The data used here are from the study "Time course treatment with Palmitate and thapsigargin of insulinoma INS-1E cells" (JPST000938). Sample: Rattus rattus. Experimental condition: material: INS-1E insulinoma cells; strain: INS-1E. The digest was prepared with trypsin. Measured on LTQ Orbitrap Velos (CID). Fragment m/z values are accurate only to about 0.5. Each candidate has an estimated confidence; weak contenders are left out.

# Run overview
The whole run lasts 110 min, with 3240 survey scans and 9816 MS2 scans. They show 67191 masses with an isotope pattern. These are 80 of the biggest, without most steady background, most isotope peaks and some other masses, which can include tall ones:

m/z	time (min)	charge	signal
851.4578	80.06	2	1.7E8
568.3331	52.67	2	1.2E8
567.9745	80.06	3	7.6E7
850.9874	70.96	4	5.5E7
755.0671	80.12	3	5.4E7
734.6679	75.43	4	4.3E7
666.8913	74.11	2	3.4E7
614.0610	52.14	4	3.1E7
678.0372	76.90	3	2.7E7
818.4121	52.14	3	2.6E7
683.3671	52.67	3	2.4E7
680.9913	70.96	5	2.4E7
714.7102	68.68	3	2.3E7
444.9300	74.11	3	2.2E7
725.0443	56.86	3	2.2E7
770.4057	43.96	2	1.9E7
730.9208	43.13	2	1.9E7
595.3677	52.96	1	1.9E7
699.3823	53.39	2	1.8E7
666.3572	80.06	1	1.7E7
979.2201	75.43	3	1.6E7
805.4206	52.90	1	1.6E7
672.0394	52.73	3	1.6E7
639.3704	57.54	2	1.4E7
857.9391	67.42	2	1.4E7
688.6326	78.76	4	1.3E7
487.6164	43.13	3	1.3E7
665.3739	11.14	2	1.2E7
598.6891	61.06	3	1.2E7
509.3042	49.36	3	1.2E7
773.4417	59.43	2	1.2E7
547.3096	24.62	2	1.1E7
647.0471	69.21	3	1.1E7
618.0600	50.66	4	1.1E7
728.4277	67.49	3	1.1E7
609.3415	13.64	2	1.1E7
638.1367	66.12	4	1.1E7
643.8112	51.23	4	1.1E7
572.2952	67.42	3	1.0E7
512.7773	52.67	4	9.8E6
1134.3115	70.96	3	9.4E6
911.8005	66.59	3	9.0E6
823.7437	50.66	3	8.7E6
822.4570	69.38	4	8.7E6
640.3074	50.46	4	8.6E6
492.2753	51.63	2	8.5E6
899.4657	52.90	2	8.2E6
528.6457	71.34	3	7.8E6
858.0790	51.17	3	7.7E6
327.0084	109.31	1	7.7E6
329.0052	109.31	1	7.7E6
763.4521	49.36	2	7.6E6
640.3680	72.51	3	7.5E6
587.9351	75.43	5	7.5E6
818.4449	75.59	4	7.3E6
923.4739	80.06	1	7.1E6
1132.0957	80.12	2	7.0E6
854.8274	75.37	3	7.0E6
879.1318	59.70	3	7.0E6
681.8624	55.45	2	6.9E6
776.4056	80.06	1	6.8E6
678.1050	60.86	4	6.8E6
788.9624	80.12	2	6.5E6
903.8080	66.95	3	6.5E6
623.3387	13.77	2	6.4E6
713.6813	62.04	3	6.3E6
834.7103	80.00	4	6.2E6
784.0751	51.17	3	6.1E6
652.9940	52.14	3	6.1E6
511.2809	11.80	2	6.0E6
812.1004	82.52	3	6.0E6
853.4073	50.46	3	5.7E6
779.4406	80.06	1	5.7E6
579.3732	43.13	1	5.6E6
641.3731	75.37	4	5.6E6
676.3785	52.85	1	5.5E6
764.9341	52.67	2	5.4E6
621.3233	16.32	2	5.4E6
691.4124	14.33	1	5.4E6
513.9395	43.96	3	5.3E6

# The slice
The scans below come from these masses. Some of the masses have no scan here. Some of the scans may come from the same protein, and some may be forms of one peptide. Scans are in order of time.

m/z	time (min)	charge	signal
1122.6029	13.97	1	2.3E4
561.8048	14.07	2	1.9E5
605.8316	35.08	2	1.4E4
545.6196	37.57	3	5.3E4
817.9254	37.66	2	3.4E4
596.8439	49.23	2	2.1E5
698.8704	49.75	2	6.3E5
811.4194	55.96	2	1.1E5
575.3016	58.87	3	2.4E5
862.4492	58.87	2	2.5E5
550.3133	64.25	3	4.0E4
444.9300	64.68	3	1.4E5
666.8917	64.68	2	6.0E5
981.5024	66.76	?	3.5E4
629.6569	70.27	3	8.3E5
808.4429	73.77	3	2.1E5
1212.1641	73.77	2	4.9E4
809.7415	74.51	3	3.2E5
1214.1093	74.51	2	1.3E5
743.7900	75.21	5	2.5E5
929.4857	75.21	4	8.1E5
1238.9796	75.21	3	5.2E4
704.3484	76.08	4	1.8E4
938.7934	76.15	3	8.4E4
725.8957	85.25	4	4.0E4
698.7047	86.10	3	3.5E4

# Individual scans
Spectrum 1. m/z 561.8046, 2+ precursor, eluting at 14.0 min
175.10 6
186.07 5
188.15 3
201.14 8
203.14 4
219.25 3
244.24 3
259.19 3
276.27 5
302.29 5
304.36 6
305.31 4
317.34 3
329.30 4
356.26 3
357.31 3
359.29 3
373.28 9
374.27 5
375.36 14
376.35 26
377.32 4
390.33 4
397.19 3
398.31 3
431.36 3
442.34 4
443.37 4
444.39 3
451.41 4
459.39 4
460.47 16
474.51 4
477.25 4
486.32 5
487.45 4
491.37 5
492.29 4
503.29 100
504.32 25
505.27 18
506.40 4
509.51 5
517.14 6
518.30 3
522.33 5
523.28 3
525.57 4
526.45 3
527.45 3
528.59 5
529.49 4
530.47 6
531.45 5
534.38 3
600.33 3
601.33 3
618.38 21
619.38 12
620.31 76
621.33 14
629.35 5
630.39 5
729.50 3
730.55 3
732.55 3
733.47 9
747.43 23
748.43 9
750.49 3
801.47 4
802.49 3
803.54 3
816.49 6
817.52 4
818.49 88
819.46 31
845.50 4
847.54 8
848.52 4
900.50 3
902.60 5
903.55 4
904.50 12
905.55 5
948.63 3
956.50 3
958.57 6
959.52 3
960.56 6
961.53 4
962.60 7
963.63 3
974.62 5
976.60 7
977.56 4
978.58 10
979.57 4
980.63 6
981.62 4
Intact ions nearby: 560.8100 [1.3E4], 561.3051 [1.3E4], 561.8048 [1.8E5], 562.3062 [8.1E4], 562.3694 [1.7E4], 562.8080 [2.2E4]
Annotation: y1 175.10; y2-NH3 259.19; y2 276.27; y3-NH3 373.28; b1 376.35; b1 13C 377.32; y3 390.33; y4-NH3 486.32; y4 503.29; y4 13C 504.32; y5-H2O 600.33; y5 618.38; b3 620.31; b3 13C 621.33; b4 733.47; y6 747.43; y6 13C 748.43; b5 847.54; b5 13C 848.52; b6 948.63
Candidate peptides:
- [iTRAQ8plex]-AEDLNTR, 0.99
Protein: Transmembrane emp24 domain-containing protein 7 (Tmed7, D3ZTX0, Rattus norvegicus)

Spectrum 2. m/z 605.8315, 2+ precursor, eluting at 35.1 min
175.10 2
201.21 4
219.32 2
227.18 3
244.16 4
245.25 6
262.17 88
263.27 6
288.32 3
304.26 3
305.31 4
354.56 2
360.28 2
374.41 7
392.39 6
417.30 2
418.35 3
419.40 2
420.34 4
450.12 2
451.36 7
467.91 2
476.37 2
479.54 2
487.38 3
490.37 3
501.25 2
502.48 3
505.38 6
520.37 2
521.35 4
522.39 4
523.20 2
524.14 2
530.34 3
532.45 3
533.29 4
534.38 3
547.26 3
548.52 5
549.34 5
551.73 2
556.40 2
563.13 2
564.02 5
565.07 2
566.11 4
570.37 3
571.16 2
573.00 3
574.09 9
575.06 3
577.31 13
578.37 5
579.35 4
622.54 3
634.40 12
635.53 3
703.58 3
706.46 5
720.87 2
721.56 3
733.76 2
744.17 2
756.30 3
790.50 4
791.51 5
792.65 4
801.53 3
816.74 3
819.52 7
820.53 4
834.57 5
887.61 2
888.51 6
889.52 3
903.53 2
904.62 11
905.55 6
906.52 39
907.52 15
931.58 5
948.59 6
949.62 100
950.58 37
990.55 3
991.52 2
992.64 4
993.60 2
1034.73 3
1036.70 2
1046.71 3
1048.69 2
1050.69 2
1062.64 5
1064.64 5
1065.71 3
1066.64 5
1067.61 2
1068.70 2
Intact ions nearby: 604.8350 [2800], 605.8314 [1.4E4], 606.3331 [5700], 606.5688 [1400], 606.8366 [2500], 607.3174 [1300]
Annotation: y1 175.10; y2 262.17; y3-NH3 360.28; b1 392.39; b2-H2O 487.38; y4 490.37; b2 505.38; y5 577.31; y5 13C 578.37; b3 634.40; b3 13C 635.53; y6 706.46; b4 721.56; y7 819.52; y7 13C 820.53; b5 834.57; b6-H2O 931.58; b6 949.62; b6 13C 950.58; b7 1036.70
Candidate peptides:
- [iTRAQ8plex]-SLESIDSR, 0.99
Protein: Large ribosomal subunit protein eL30 (Rpl30l1, M0RD99, Rattus norvegicus)

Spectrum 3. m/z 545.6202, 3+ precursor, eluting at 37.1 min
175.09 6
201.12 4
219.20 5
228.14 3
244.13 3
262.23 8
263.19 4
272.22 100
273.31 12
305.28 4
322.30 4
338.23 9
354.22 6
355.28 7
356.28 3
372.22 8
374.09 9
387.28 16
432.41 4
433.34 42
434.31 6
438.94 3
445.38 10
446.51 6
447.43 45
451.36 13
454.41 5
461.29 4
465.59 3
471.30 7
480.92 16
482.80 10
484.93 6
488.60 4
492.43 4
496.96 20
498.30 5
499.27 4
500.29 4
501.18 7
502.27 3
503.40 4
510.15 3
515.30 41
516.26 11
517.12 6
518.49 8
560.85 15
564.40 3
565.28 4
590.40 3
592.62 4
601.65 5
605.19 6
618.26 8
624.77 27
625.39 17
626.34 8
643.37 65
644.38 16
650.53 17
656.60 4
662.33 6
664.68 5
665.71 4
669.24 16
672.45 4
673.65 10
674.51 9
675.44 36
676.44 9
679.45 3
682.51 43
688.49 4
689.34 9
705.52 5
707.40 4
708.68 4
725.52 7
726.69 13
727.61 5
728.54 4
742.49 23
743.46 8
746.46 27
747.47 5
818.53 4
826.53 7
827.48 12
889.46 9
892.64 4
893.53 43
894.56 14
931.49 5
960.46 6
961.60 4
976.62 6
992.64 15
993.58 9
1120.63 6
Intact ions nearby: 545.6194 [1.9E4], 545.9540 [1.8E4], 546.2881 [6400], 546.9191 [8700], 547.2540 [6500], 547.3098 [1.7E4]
Annotation: y1 175.09; y2 272.22; y5^2 322.30; b3^2 338.23; y3 387.28; b1 433.34; b1 13C 434.31; y7^2 445.38; b5^2 447.43; y8^2 480.92; b6^2 496.96; y4-NH3 498.30; y4 515.30; y4 13C 516.26; a2 518.49; b7^2 560.85; b8^2 624.77; y5 643.37; y5 13C 644.38; b3 675.44; b3 13C 676.44; b9^2 682.51; y6 742.49; y6 13C 743.46; b4 746.46; b4 13C 747.47; y7 889.46; b5 893.53; b5 13C 894.56; y8 960.46; y8 13C 961.60; b6 992.64; b6 13C 993.58; b7 1120.63
Candidate peptides:
- [iTRAQ8plex]-QLEAM[Oxidation]VQQDPR, 0.99
Protein: Trafficking protein particle complex subunit 12 (Trappc12, D3ZE49, Rattus norvegicus)

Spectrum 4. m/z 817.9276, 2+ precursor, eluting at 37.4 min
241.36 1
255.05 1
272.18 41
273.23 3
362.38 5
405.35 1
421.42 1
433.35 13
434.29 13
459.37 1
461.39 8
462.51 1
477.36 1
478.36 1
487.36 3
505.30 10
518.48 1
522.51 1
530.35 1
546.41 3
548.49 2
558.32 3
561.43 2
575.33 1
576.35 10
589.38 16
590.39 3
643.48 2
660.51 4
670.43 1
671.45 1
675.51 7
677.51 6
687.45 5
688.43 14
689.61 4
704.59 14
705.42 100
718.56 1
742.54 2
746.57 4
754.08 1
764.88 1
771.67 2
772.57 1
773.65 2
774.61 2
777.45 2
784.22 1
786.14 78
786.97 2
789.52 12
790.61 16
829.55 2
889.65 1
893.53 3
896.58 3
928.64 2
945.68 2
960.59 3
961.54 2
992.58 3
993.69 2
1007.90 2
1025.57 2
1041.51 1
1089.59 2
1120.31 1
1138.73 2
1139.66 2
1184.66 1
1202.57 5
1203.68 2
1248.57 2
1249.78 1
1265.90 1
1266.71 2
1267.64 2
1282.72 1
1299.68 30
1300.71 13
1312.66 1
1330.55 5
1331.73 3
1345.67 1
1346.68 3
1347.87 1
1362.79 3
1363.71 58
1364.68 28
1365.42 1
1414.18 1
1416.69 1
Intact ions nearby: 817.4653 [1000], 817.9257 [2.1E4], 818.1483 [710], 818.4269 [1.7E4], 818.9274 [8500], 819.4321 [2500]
The same neutral mass as scan 3, at another charge and at about the same time. The peaks in common include that scan's b1, b3, b4, b5, b6, y2, y5 and y8.
Annotation: y2 272.18; b1 433.35; b2 546.41; y5 643.48; b3 675.51; b4 746.57; b5 893.53; y8 960.59; y8 13C 961.54; b6 992.58; b6 13C 993.69; y9 1089.59; y10 1202.57; y10 13C 1203.68; b8 1248.57; b9-NH3 1346.68; b9-NH3 13C 1347.87; b9 1363.71; b9 13C 1364.68
Candidate peptides:
- [iTRAQ8plex]-QLEAM[Oxidation]VQQDPR, 0.99
Protein: Trafficking protein particle complex subunit 12 (Trappc12, D3ZE49, Rattus norvegicus)

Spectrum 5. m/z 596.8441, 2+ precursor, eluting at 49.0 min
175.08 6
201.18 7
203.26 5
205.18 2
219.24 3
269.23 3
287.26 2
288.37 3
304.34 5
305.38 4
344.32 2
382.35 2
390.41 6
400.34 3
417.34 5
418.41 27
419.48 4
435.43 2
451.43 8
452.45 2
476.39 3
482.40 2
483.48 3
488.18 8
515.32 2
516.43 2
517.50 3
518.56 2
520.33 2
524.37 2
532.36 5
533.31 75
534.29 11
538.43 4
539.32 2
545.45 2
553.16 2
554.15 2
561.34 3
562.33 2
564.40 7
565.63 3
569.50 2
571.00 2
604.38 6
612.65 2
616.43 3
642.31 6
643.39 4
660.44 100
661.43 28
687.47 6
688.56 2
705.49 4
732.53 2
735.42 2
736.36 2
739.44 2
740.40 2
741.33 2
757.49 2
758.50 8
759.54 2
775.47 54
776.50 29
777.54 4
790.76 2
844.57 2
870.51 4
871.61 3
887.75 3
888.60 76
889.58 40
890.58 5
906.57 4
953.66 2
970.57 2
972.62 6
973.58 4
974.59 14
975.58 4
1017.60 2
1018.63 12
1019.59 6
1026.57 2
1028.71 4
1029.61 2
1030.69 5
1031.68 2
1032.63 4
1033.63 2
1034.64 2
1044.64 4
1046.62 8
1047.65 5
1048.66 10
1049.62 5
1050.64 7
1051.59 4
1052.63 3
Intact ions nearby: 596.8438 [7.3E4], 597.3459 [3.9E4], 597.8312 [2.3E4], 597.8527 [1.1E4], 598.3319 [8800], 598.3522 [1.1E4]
Annotation: y1 175.08; y2 304.34; a1 390.41; y3 417.34; b1 418.41; b1 13C 419.48; b2-H2O 515.32; b2 533.31; b2 13C 534.29; b3 604.38; y6 660.44; y6 13C 661.43; b4-H2O 687.47; b4-H2O 13C 688.56; b4 705.49; y7-H2O 757.49; y7 775.47; b5 776.50; b5 13C 777.54; b7 1018.63; b7 13C 1019.59
Candidate peptides:
- [iTRAQ8plex]-LDATALER, 0.99
Protein: Rho guanine nucleotide exchange factor 11 (Arhgef11, F1LQS9, Rattus norvegicus)

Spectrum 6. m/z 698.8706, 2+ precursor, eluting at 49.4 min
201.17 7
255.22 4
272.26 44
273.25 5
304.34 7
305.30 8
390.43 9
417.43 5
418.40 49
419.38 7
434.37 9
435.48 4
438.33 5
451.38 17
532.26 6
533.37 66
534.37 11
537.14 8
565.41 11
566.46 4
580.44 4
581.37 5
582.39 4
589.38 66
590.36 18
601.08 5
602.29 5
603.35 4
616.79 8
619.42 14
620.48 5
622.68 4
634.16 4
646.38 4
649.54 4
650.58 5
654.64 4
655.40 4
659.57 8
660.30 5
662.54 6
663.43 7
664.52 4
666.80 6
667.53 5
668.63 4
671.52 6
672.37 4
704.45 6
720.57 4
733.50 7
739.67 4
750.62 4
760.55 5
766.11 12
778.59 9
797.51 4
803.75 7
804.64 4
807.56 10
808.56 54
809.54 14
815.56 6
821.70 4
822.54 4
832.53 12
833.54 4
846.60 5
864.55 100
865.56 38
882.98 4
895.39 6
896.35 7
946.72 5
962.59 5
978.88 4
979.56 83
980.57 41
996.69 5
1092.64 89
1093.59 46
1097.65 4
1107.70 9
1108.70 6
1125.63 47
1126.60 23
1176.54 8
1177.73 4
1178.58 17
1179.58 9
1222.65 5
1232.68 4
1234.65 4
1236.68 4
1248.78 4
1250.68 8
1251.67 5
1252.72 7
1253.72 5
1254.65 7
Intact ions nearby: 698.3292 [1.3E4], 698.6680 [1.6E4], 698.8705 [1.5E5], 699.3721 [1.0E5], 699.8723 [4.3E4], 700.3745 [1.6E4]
Annotation: y2 304.34; a1 390.43; b1 418.40; b1 13C 419.38; y3-NH3 434.37; y3 451.38; b2 533.37; b2 13C 534.37; y5 619.42; y5 13C 620.48; a4 649.54; b4-H2O 659.57; y6 720.57; b5-H2O 760.55; b5 778.59; y7 807.56; y8-H2O 846.60; y8 864.55; y8 13C 865.56; b7 946.72; y9-NH3 962.59; y9 979.56; y9 13C 980.57; b9 1222.65
Candidate peptides:
- [iTRAQ8plex]-LDGSTPAFER, 0.99
Protein: RAD54 like 2 (Rad54l2, A0A8I6G3P6, Rattus norvegicus)

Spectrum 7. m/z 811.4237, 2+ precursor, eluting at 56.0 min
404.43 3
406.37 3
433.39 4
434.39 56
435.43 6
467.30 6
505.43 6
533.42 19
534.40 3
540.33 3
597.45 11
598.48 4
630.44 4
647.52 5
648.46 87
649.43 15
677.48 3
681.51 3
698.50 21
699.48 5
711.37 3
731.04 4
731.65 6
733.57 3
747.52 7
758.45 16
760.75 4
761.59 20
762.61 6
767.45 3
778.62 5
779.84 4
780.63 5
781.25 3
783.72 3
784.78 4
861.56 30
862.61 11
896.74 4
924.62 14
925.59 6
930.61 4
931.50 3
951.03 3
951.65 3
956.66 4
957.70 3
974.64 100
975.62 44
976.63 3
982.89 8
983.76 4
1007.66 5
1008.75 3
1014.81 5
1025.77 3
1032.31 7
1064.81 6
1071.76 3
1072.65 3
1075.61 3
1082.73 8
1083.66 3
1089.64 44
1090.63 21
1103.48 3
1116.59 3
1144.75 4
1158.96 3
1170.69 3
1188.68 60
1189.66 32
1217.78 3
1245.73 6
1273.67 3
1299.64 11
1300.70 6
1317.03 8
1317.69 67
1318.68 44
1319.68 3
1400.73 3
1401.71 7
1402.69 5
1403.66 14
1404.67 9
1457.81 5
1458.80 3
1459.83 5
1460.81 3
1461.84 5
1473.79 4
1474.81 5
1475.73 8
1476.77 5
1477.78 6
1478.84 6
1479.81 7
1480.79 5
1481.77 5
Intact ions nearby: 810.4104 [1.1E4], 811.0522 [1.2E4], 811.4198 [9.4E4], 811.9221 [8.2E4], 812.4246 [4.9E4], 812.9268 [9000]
Annotation: a1 406.37; b1 434.39; b1 13C 435.43; a2 505.43; b2 533.42; b2 13C 534.40; y4 540.33; y5 597.45; y5 13C 598.48; b3-H2O 630.44; b3 648.46; b3 13C 649.43; y6 698.50; y6 13C 699.48; a4 733.57; b4 761.59; b4 13C 762.61; y7 861.56; y7 13C 862.61; b5 924.62; b5 13C 925.59; y8-H2O 956.66; y8-H2O 13C 957.70; y8 974.64; y8 13C 975.62; b6-H2O 1007.66; b6-H2O 13C 1008.75; b6 1025.77; b7 1082.73; b7 13C 1083.66; y9 1089.64; y9 13C 1090.63; y10-H2O 1170.69; y10 1188.68; y10 13C 1189.66; a8 1217.78; b8 1245.73
Candidate peptides:
- [iTRAQ8plex]-EVDLYTGYTTR, 0.99
Protein: cAMP and cAMP-inhibited cGMP 3',5'-cyclic phosphodiesterase 10A (Pde10a, Q9QYJ6, Rattus norvegicus)

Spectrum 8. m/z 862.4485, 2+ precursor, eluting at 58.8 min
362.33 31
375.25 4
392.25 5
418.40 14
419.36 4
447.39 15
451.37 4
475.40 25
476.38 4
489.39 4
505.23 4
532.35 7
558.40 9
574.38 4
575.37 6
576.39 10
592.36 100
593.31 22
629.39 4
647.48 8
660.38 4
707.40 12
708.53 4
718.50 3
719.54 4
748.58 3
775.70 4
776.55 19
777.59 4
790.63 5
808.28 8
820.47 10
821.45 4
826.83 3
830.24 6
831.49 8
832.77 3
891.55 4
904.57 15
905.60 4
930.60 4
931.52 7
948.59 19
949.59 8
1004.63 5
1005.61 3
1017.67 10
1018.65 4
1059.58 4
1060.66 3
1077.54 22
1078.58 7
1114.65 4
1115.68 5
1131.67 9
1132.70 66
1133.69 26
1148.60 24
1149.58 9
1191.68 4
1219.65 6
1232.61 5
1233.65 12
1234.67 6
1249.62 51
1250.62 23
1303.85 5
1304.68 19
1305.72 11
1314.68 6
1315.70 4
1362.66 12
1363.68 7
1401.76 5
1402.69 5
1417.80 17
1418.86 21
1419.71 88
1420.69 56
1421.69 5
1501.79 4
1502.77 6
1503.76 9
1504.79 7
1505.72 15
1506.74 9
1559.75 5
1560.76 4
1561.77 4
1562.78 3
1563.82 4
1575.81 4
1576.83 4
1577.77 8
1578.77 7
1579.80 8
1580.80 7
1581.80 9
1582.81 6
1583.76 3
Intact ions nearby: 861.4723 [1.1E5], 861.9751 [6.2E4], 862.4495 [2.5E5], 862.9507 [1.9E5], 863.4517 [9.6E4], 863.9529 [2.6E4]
Annotation: b1 362.33; y3-NH3 375.25; y3 392.25; a2 447.39; b2 475.40; b2 13C 476.38; y4 505.23; b3-H2O 558.40; y5-H2O 574.38; b3 576.39; y5 592.36; y5 13C 593.31; b4-H2O 629.39; b4 647.48; y6 707.40; y6 13C 708.53; a5 748.58; b5 776.55; b5 13C 777.59; y7 820.47; y7 13C 821.45; b6 904.57; b6 13C 905.60; y8-H2O 930.60; y8-NH3 931.52; y8 948.59; y8 13C 949.59; b7 1017.67; b7 13C 1018.65; y9-H2O 1059.58; y9-H2O 13C 1060.66; y9 1077.54; y9 13C 1078.58; b8-H2O 1114.65; b8-NH3 1115.68; y10-NH3 1131.67; b8 1132.70; b8 13C 1133.69; y10 1148.60; y10 13C 1149.58; a9 1191.68; b9 1219.65; y11-NH3 1232.61; y11 1249.62; y11 13C 1250.62; y12 1362.66; y12 13C 1363.68
Candidate peptides:
- [iTRAQ8plex]-GITAEQLDSLGC[Carbamidomethyl]R, 0.99
Protein: Queuine tRNA-ribosyltransferase catalytic subunit 1 (Qtrt1, Q4QR99, Rattus norvegicus)

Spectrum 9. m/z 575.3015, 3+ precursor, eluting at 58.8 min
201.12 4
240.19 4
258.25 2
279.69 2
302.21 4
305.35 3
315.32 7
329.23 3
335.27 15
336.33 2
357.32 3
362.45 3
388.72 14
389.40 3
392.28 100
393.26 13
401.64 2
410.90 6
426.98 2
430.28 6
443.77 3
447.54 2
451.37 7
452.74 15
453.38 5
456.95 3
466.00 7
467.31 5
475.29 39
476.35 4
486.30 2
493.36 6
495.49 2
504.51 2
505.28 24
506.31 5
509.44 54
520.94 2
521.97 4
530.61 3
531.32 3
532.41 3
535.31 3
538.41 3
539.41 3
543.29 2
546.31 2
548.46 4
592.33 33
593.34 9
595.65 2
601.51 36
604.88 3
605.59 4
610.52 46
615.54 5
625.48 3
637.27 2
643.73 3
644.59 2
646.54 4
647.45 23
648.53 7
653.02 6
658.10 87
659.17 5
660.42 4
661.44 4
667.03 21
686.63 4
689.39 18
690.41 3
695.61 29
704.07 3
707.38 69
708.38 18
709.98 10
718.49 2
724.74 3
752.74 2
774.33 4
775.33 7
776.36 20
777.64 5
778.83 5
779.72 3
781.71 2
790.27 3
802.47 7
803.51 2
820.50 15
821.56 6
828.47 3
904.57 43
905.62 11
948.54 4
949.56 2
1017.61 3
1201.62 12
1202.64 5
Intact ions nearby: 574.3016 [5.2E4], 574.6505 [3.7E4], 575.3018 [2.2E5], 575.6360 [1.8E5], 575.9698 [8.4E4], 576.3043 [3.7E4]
Same neutral mass as scan 8, in a different charge state and at about the same time. Shared peaks include scan 8's b6, b7, y3, y4, y5, y6, y7 and y8.
Annotation: y2 335.27; b5^2 388.72; y3 392.28; y3 13C 393.26; y7^2 410.90; b6^2 452.74; y4 505.28; y4 13C 506.31; b7^2 509.44; y9^2 539.41; a3 548.46; y5 592.33; y5 13C 593.34; b9-H2O^2 601.51; b9^2 610.52; y11^2 625.48; b4 647.45; b4 13C 648.53; b10-H2O^2 658.10; b10^2 667.03; y6-H2O 689.39; y6-H2O 13C 690.41; b11^2 695.61; y6 707.38; y6 13C 708.38; b5 776.36; y7 820.50; y7 13C 821.56; b6 904.57; b6 13C 905.62; y8 948.54; y8 13C 949.56; b7 1017.61; b9-H2O 1201.62
Candidate peptides:
- [iTRAQ8plex]-GITAEQLDSLGC[Carbamidomethyl]R, 0.99
Protein: Queuine tRNA-ribosyltransferase catalytic subunit 1 (Qtrt1, Q4QR99, Rattus norvegicus)

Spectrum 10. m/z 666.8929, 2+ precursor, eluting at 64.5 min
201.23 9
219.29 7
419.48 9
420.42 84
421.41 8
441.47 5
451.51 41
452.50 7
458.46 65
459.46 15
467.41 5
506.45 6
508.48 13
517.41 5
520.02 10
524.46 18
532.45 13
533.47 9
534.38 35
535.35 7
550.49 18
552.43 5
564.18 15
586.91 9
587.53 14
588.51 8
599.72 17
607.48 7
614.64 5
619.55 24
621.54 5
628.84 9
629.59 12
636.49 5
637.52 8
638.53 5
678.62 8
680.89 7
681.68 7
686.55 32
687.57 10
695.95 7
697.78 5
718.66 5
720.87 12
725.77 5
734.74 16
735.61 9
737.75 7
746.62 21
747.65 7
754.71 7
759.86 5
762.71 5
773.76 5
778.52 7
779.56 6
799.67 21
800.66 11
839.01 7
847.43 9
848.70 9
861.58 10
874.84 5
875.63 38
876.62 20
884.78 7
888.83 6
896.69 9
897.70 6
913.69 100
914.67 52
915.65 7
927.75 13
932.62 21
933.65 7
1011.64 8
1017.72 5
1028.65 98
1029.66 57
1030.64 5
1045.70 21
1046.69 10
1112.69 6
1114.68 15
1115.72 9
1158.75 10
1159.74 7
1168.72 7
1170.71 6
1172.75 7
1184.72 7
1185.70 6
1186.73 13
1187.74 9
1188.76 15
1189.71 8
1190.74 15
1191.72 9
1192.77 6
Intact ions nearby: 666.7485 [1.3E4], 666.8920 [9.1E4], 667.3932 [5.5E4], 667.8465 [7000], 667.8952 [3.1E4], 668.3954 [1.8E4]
Annotation: b1 420.42; b1 13C 421.41; y4-NH3 441.47; y4 458.46; y4 13C 459.46; a2 506.45; b2-NH3 517.41; b2 534.38; b2 13C 535.35; y5 587.53; a3 619.55; b3-H2O 629.59; y6 686.55; y6 13C 687.57; b4 746.62; b4 13C 747.65; y7 799.67; y7 13C 800.66; b5 875.63; b5 13C 876.62; y8-NH3 896.69; y8-NH3 13C 897.70; y8 913.69; y8 13C 914.67; b6 932.62; b6 13C 933.65; a7 1017.72; b7-NH3 1028.65; b7-NH3 13C 1029.66; b7 1045.70; b7 13C 1046.69; b8 1158.75; b8 13C 1159.74
Candidate peptides:
- [iTRAQ8plex]-DNIVEGIIR, 0.99
Protein: Importin 8 (Ipo8, A0A0G2K6J6, Rattus norvegicus)

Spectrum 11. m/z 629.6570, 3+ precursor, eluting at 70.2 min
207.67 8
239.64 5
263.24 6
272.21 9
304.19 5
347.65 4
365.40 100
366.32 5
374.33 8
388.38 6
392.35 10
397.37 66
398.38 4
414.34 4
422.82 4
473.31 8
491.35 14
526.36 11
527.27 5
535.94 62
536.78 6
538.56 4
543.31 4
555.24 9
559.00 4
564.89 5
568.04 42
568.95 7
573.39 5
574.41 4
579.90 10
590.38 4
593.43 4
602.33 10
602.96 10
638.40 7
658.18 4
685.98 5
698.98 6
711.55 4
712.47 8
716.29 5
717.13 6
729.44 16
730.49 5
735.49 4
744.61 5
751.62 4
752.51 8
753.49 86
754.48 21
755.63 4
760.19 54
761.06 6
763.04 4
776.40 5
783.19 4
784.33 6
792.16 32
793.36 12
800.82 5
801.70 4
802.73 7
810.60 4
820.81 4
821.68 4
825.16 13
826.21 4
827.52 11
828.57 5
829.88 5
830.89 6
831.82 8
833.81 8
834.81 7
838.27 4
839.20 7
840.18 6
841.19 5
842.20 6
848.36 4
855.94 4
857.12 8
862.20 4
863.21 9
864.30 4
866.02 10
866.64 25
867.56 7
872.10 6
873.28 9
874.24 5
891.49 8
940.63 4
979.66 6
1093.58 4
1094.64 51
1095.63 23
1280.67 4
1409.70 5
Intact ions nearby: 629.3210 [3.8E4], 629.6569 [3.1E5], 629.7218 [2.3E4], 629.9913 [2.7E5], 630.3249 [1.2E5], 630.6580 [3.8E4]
Annotation: b1 392.35; y6^2 397.37; b2-H2O 473.31; b2 491.35; y9^2 568.04; b3 638.40; y11^2 698.98; b4 753.49; b4 13C 754.48; b12^2 857.12; b5 866.64; b5 13C 867.56; b6 979.66; b7 1094.64; b7 13C 1095.63; b9 1280.67; b10 1409.70
Candidate peptides:
- [iTRAQ8plex]-SVFDILDGEEM[Oxidation]RR, 0.99
Protein: Cap-specific mRNA (nucleoside-2'-O-)-methyltransferase 1 (Cmtr1, Q5U2Z5, Rattus norvegicus)

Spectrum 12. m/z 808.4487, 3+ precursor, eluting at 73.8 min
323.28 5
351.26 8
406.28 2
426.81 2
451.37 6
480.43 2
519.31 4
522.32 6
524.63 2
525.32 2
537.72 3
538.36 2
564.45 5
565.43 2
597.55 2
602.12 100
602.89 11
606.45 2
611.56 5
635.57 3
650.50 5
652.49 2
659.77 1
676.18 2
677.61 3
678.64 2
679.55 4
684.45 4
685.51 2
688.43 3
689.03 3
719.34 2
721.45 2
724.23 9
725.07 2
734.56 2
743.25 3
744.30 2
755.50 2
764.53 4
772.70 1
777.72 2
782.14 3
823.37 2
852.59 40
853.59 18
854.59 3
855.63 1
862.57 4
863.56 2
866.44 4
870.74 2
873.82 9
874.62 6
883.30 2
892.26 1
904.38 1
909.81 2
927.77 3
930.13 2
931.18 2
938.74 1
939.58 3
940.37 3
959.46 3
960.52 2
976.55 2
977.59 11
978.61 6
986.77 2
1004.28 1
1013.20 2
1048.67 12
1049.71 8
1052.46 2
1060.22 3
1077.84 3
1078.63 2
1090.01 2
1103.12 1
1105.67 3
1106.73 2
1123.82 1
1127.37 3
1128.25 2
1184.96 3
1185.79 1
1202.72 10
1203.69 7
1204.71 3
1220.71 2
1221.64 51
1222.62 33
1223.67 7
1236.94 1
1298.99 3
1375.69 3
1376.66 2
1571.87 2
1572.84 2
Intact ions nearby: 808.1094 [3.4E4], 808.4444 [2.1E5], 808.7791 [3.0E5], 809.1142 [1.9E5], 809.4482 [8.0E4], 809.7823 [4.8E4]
Annotation: y8^2 426.81; b2 519.31; y12^2 602.12; y6 684.45; y6 13C 685.51; b11^2 688.43; y14^2 724.23; y8 852.59; y8 13C 853.59; b6 862.57; b6 13C 863.56; b7 977.59; b7 13C 978.61; y10 1048.67; y10 13C 1049.71; y11 1105.67; y11 13C 1106.73; y12 1202.72; b9 1221.64; b9 13C 1222.62; b11 1375.69; b11 13C 1376.66; b13 1571.87; b13 13C 1572.84
Candidate peptides:
- [iTRAQ8plex]-TLSGAQDPFPGPVPAPLEVAR, 0.90
Protein: WD repeat domain 46 (Wdr46, A0A8J8XQ12, Rattus norvegicus)

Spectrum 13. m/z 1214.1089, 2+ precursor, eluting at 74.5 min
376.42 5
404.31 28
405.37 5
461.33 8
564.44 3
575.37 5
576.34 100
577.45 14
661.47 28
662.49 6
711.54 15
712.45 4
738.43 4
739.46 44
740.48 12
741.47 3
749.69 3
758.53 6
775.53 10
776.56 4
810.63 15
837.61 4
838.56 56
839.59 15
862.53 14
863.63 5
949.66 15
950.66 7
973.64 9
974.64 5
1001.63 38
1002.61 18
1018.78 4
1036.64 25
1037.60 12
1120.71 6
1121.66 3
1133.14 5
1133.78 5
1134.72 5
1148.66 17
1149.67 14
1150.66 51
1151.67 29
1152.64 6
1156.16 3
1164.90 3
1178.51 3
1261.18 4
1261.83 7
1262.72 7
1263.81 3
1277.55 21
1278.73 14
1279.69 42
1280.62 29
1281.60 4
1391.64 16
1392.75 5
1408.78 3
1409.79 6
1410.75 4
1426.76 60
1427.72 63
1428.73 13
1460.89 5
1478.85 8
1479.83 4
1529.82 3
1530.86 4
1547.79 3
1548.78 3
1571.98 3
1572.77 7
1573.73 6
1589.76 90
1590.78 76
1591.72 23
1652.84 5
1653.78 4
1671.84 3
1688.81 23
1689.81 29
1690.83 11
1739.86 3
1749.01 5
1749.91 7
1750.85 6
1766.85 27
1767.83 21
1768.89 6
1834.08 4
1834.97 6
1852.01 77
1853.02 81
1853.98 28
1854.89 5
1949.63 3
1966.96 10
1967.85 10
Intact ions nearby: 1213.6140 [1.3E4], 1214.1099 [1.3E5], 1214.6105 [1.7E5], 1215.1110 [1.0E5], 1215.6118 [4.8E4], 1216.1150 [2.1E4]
Annotation: a1 376.42; b1 404.31; b1 13C 405.37; b2 461.33; y4 564.44; b3 576.34; b3 13C 577.45; y5 661.47; y5 13C 662.49; a4 711.54; b4 739.46; b4 13C 740.48; y6-NH3 758.53; y6 775.53; y6 13C 776.56; a5 810.63; b5 838.56; b5 13C 839.59; y7 862.53; y7 13C 863.63; y8 949.66; y8 13C 950.66; a6 973.64; b6 1001.63; b6 13C 1002.61; y9 1036.64; y9 13C 1037.60; a7 1120.71; b7 1148.66; b7 13C 1149.67; y10 1150.66; y10 13C 1151.67; y11-H2O 1261.83; y11-NH3 1262.72; y11-NH3 13C 1263.81; b8 1277.55; b8 13C 1278.73; y11 1279.69; y11 13C 1280.62; b9 1391.64; b9 13C 1392.75; y12-H2O 1408.78; y12-NH3 1409.79; y12-NH3 13C 1410.75; y12 1426.76; y12 13C 1427.72; b10-H2O 1460.89; b10 1478.85; b10 13C 1479.83; b11-H2O 1547.79; y13-NH3 1572.77; y13-NH3 13C 1573.73; y13 1589.76; y13 13C 1590.78; b12 1652.84; b12 13C 1653.78; y14-NH3 1671.84; y14 1688.81; b13-H2O 1749.01; b13-NH3 1749.91; b13-NH3 13C 1750.85; b13 1766.85; b13 13C 1767.83; y15-H2O 1834.08; y15-NH3 1834.97; y15 1852.01; y15 13C 1853.02; y16 1966.96; y16 13C 1967.85
Candidate peptides:
- [iTRAQ8plex]-VGDYVYFENSSSNPYLIR, 0.99
Protein: Metastasis-associated protein MTA1 (Mta1, Q62599, Rattus norvegicus)

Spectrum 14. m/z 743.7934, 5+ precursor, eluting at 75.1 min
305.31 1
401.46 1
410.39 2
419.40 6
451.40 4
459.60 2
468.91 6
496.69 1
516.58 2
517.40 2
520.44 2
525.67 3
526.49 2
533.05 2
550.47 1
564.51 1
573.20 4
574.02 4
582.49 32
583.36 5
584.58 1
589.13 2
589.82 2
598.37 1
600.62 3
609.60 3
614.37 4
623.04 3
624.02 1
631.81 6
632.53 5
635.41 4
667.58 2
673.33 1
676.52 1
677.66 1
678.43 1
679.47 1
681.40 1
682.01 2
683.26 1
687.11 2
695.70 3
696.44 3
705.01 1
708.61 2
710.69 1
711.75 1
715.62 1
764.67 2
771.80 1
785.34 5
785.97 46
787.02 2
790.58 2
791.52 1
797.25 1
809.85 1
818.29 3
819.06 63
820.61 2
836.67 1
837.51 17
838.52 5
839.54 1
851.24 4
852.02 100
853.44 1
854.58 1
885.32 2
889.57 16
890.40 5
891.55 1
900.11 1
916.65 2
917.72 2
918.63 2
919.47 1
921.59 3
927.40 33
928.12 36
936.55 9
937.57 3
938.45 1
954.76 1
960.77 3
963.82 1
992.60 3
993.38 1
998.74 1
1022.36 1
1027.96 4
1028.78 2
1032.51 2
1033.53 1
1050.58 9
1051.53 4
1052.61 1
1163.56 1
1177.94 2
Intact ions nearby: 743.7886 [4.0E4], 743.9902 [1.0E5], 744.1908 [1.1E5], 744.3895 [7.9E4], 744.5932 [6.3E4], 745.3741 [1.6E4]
Annotation: b1 419.40; b8^2 582.49; b3 635.41; y5-NH3 696.44; b5 837.51; b5 13C 838.52; y20^3 889.57; y21^3 or b15-H2O^2 927.40; b6 936.55; b6 13C 937.57; b7 1050.58; b7 13C 1051.53; y17^2 1177.94
Candidate peptides:
- [iTRAQ8plex]-NTDSDVNLVVPLSVIK[iTRAQ8plex]GDHEFNDYM[Oxidation]IR, 0.90
Protein: Cap-specific mRNA (nucleoside-2'-O-)-methyltransferase 1 (Cmtr1, Q5U2Z5, Rattus norvegicus)

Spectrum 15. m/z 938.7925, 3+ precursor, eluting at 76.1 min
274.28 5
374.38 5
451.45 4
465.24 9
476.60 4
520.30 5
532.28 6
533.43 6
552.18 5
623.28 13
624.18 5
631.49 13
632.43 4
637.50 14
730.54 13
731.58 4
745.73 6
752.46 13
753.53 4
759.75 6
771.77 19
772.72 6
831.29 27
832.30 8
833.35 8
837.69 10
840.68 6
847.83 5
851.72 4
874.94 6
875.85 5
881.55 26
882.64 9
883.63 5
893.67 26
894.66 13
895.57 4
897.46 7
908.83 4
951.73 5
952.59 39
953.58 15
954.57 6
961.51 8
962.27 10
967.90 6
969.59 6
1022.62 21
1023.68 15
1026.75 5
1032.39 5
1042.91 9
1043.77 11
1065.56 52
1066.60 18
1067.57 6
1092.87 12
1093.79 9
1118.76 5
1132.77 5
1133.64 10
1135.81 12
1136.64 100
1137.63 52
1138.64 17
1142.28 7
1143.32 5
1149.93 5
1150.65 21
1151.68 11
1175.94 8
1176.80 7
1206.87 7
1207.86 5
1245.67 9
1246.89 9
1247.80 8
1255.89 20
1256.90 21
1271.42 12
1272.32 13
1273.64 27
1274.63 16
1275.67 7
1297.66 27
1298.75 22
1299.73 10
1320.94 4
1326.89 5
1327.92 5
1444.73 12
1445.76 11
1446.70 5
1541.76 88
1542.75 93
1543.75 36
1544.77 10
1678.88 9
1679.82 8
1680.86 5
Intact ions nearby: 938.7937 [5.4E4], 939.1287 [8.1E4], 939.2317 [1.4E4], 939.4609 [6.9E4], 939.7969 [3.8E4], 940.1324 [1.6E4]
Annotation: y2 274.28; b1 465.24; y4 532.28; b2 552.18; b3 623.28; b3 13C 624.18; y5 631.49; y5 13C 632.43; b9^2 637.50; y6 730.54; y6 13C 731.58; b4 752.46; b4 13C 753.53; b11^2 759.75; y12^2 771.77; b12^2 833.35; b5 881.55; b5 13C 882.64; y7 893.67; y7 13C 894.66; b6 952.59; b6 13C 953.58; b14^2 961.51; y16^2 967.90; y8 1022.62; y8 13C 1023.68; y17^2 1032.39; b15^2 1042.91; b7 1065.56; b7 13C 1066.60; b16^2 1092.87; b8 1136.64; b8 13C 1137.63; b17^2 1142.28; y9 1150.65; y9 13C 1151.68; y20^2 1175.94; b18^2 1206.87; a9 1245.67; b19^2 1271.42; b9 1273.64; b9 13C 1274.63; y10 1297.66; y10 13C 1298.75; b20^2 1320.94; y11 1444.73; y11 13C 1445.76; y12 1541.76; y12 13C 1542.75; y13 1678.88; y13 13C 1679.82
Candidate peptides:
- [iTRAQ8plex]-C[Carbamidomethyl]SAEEALAHPFFQEYVVEEVR, 0.99
Protein: Phosphorylase b kinase gamma catalytic chain, skeletal muscle/heart isoform (Phkg1, P13286, Rattus norvegicus)

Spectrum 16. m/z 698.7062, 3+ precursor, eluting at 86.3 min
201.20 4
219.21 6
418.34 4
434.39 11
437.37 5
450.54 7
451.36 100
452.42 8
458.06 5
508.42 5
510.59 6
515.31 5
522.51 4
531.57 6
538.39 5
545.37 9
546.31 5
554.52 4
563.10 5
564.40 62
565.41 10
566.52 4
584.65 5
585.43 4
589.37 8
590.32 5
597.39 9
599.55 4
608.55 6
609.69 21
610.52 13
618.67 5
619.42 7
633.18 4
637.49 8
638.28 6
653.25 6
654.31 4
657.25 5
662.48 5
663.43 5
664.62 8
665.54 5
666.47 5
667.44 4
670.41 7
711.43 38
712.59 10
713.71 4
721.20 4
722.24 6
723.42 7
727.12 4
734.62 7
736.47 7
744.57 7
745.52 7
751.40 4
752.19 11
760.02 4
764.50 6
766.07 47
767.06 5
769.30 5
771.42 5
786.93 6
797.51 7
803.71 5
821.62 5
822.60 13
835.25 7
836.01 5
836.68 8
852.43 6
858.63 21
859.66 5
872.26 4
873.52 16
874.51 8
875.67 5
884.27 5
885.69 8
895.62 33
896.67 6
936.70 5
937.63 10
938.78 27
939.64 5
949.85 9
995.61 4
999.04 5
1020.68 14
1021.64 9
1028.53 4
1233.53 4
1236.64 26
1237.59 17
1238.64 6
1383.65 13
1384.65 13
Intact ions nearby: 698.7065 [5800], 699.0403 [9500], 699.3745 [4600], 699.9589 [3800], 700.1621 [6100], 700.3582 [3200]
Annotation: b1 or y1-NH3 434.39; y1 451.36; y1 13C 452.42; b6-H2O^2 545.37; y2 564.40; y2 13C 565.41; b2 597.39; y3 711.43; y3 13C 712.59; b3 744.57; b9^2 766.07; b10^2 822.60; y4 858.63; y4 13C 859.66; b4 873.52; b4 13C 874.51; b5 1020.68; b5 13C 1021.64; b7 1236.64; b7 13C 1237.59; b8 1383.65; b8 13C 1384.65
Candidate peptides:
- [iTRAQ8plex]-EYFEFSEFFLK[iTRAQ8plex], 0.99
Protein: Importin 8 (Ipo8, A0A0G2K6J6, Rattus norvegicus)

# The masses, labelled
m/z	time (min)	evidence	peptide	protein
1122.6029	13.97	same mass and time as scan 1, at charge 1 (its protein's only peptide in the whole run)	[iTRAQ8plex]-AEDLNTR	Tmed7 (rests on one peptide)
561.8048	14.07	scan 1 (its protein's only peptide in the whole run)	[iTRAQ8plex]-AEDLNTR	Tmed7 (rests on one peptide)
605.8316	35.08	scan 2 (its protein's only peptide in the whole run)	[iTRAQ8plex]-SLESIDSR	Rpl30l1 (rests on one peptide)
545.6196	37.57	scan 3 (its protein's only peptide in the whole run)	[iTRAQ8plex]-QLEAM[Oxidation]VQQDPR	Trappc12 (rests on one peptide)
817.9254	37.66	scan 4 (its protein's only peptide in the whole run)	[iTRAQ8plex]-QLEAM[Oxidation]VQQDPR	Trappc12 (rests on one peptide)
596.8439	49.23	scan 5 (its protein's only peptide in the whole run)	[iTRAQ8plex]-LDATALER	Arhgef11 (rests on one peptide)
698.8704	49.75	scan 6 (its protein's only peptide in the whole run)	[iTRAQ8plex]-LDGSTPAFER	Rad54l2 (rests on one peptide)
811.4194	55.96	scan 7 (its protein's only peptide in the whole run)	[iTRAQ8plex]-EVDLYTGYTTR	Pde10a (rests on one peptide)
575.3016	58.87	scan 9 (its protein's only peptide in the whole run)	[iTRAQ8plex]-GITAEQLDSLGC[Carbamidomethyl]R	Qtrt1 (rests on one peptide)
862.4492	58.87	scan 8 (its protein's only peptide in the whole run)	[iTRAQ8plex]-GITAEQLDSLGC[Carbamidomethyl]R	Qtrt1 (rests on one peptide)
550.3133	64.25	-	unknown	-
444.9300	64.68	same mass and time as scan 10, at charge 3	[iTRAQ8plex]-DNIVEGIIR	Ipo8
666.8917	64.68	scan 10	[iTRAQ8plex]-DNIVEGIIR	Ipo8
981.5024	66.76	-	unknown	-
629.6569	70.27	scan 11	[iTRAQ8plex]-SVFDILDGEEM[Oxidation]RR	Cmtr1
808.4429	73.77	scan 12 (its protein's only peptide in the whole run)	[iTRAQ8plex]-TLSGAQDPFPGPVPAPLEVAR	Wdr46 (rests on one peptide)
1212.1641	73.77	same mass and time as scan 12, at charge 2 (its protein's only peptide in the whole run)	[iTRAQ8plex]-TLSGAQDPFPGPVPAPLEVAR	Wdr46 (rests on one peptide)
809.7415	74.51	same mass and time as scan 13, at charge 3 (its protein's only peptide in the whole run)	[iTRAQ8plex]-VGDYVYFENSSSNPYLIR	Mta1 (rests on one peptide)
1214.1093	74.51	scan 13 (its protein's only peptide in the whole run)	[iTRAQ8plex]-VGDYVYFENSSSNPYLIR	Mta1 (rests on one peptide)
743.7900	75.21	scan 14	[iTRAQ8plex]-NTDSDVNLVVPLSVIK[iTRAQ8plex]GDHEFNDYM[Oxidation]IR	Cmtr1
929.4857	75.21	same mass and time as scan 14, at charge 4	[iTRAQ8plex]-NTDSDVNLVVPLSVIK[iTRAQ8plex]GDHEFNDYM[Oxidation]IR	Cmtr1
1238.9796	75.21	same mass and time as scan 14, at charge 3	[iTRAQ8plex]-NTDSDVNLVVPLSVIK[iTRAQ8plex]GDHEFNDYM[Oxidation]IR	Cmtr1
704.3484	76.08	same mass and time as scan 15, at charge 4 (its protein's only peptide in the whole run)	[iTRAQ8plex]-C[Carbamidomethyl]SAEEALAHPFFQEYVVEEVR	Phkg1 (rests on one peptide)
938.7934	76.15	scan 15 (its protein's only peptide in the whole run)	[iTRAQ8plex]-C[Carbamidomethyl]SAEEALAHPFFQEYVVEEVR	Phkg1 (rests on one peptide)
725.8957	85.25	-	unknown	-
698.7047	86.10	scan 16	[iTRAQ8plex]-EYFEFSEFFLK[iTRAQ8plex]	Ipo8

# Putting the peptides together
- Scans 10 and 16: 2 peptides of Importin 8 (Ipo8, A0A0G2K6J6, Rattus norvegicus). These scans cover residues 94-102 and 285-295 of its 1009 residues.
- Scans 11 and 14: 2 peptides of Cap-specific mRNA (nucleoside-2'-O-)-methyltransferase 1 (Cmtr1, Q5U2Z5, Rattus norvegicus). These scans cover residues 203-215 and 471-497 of its 837 residues.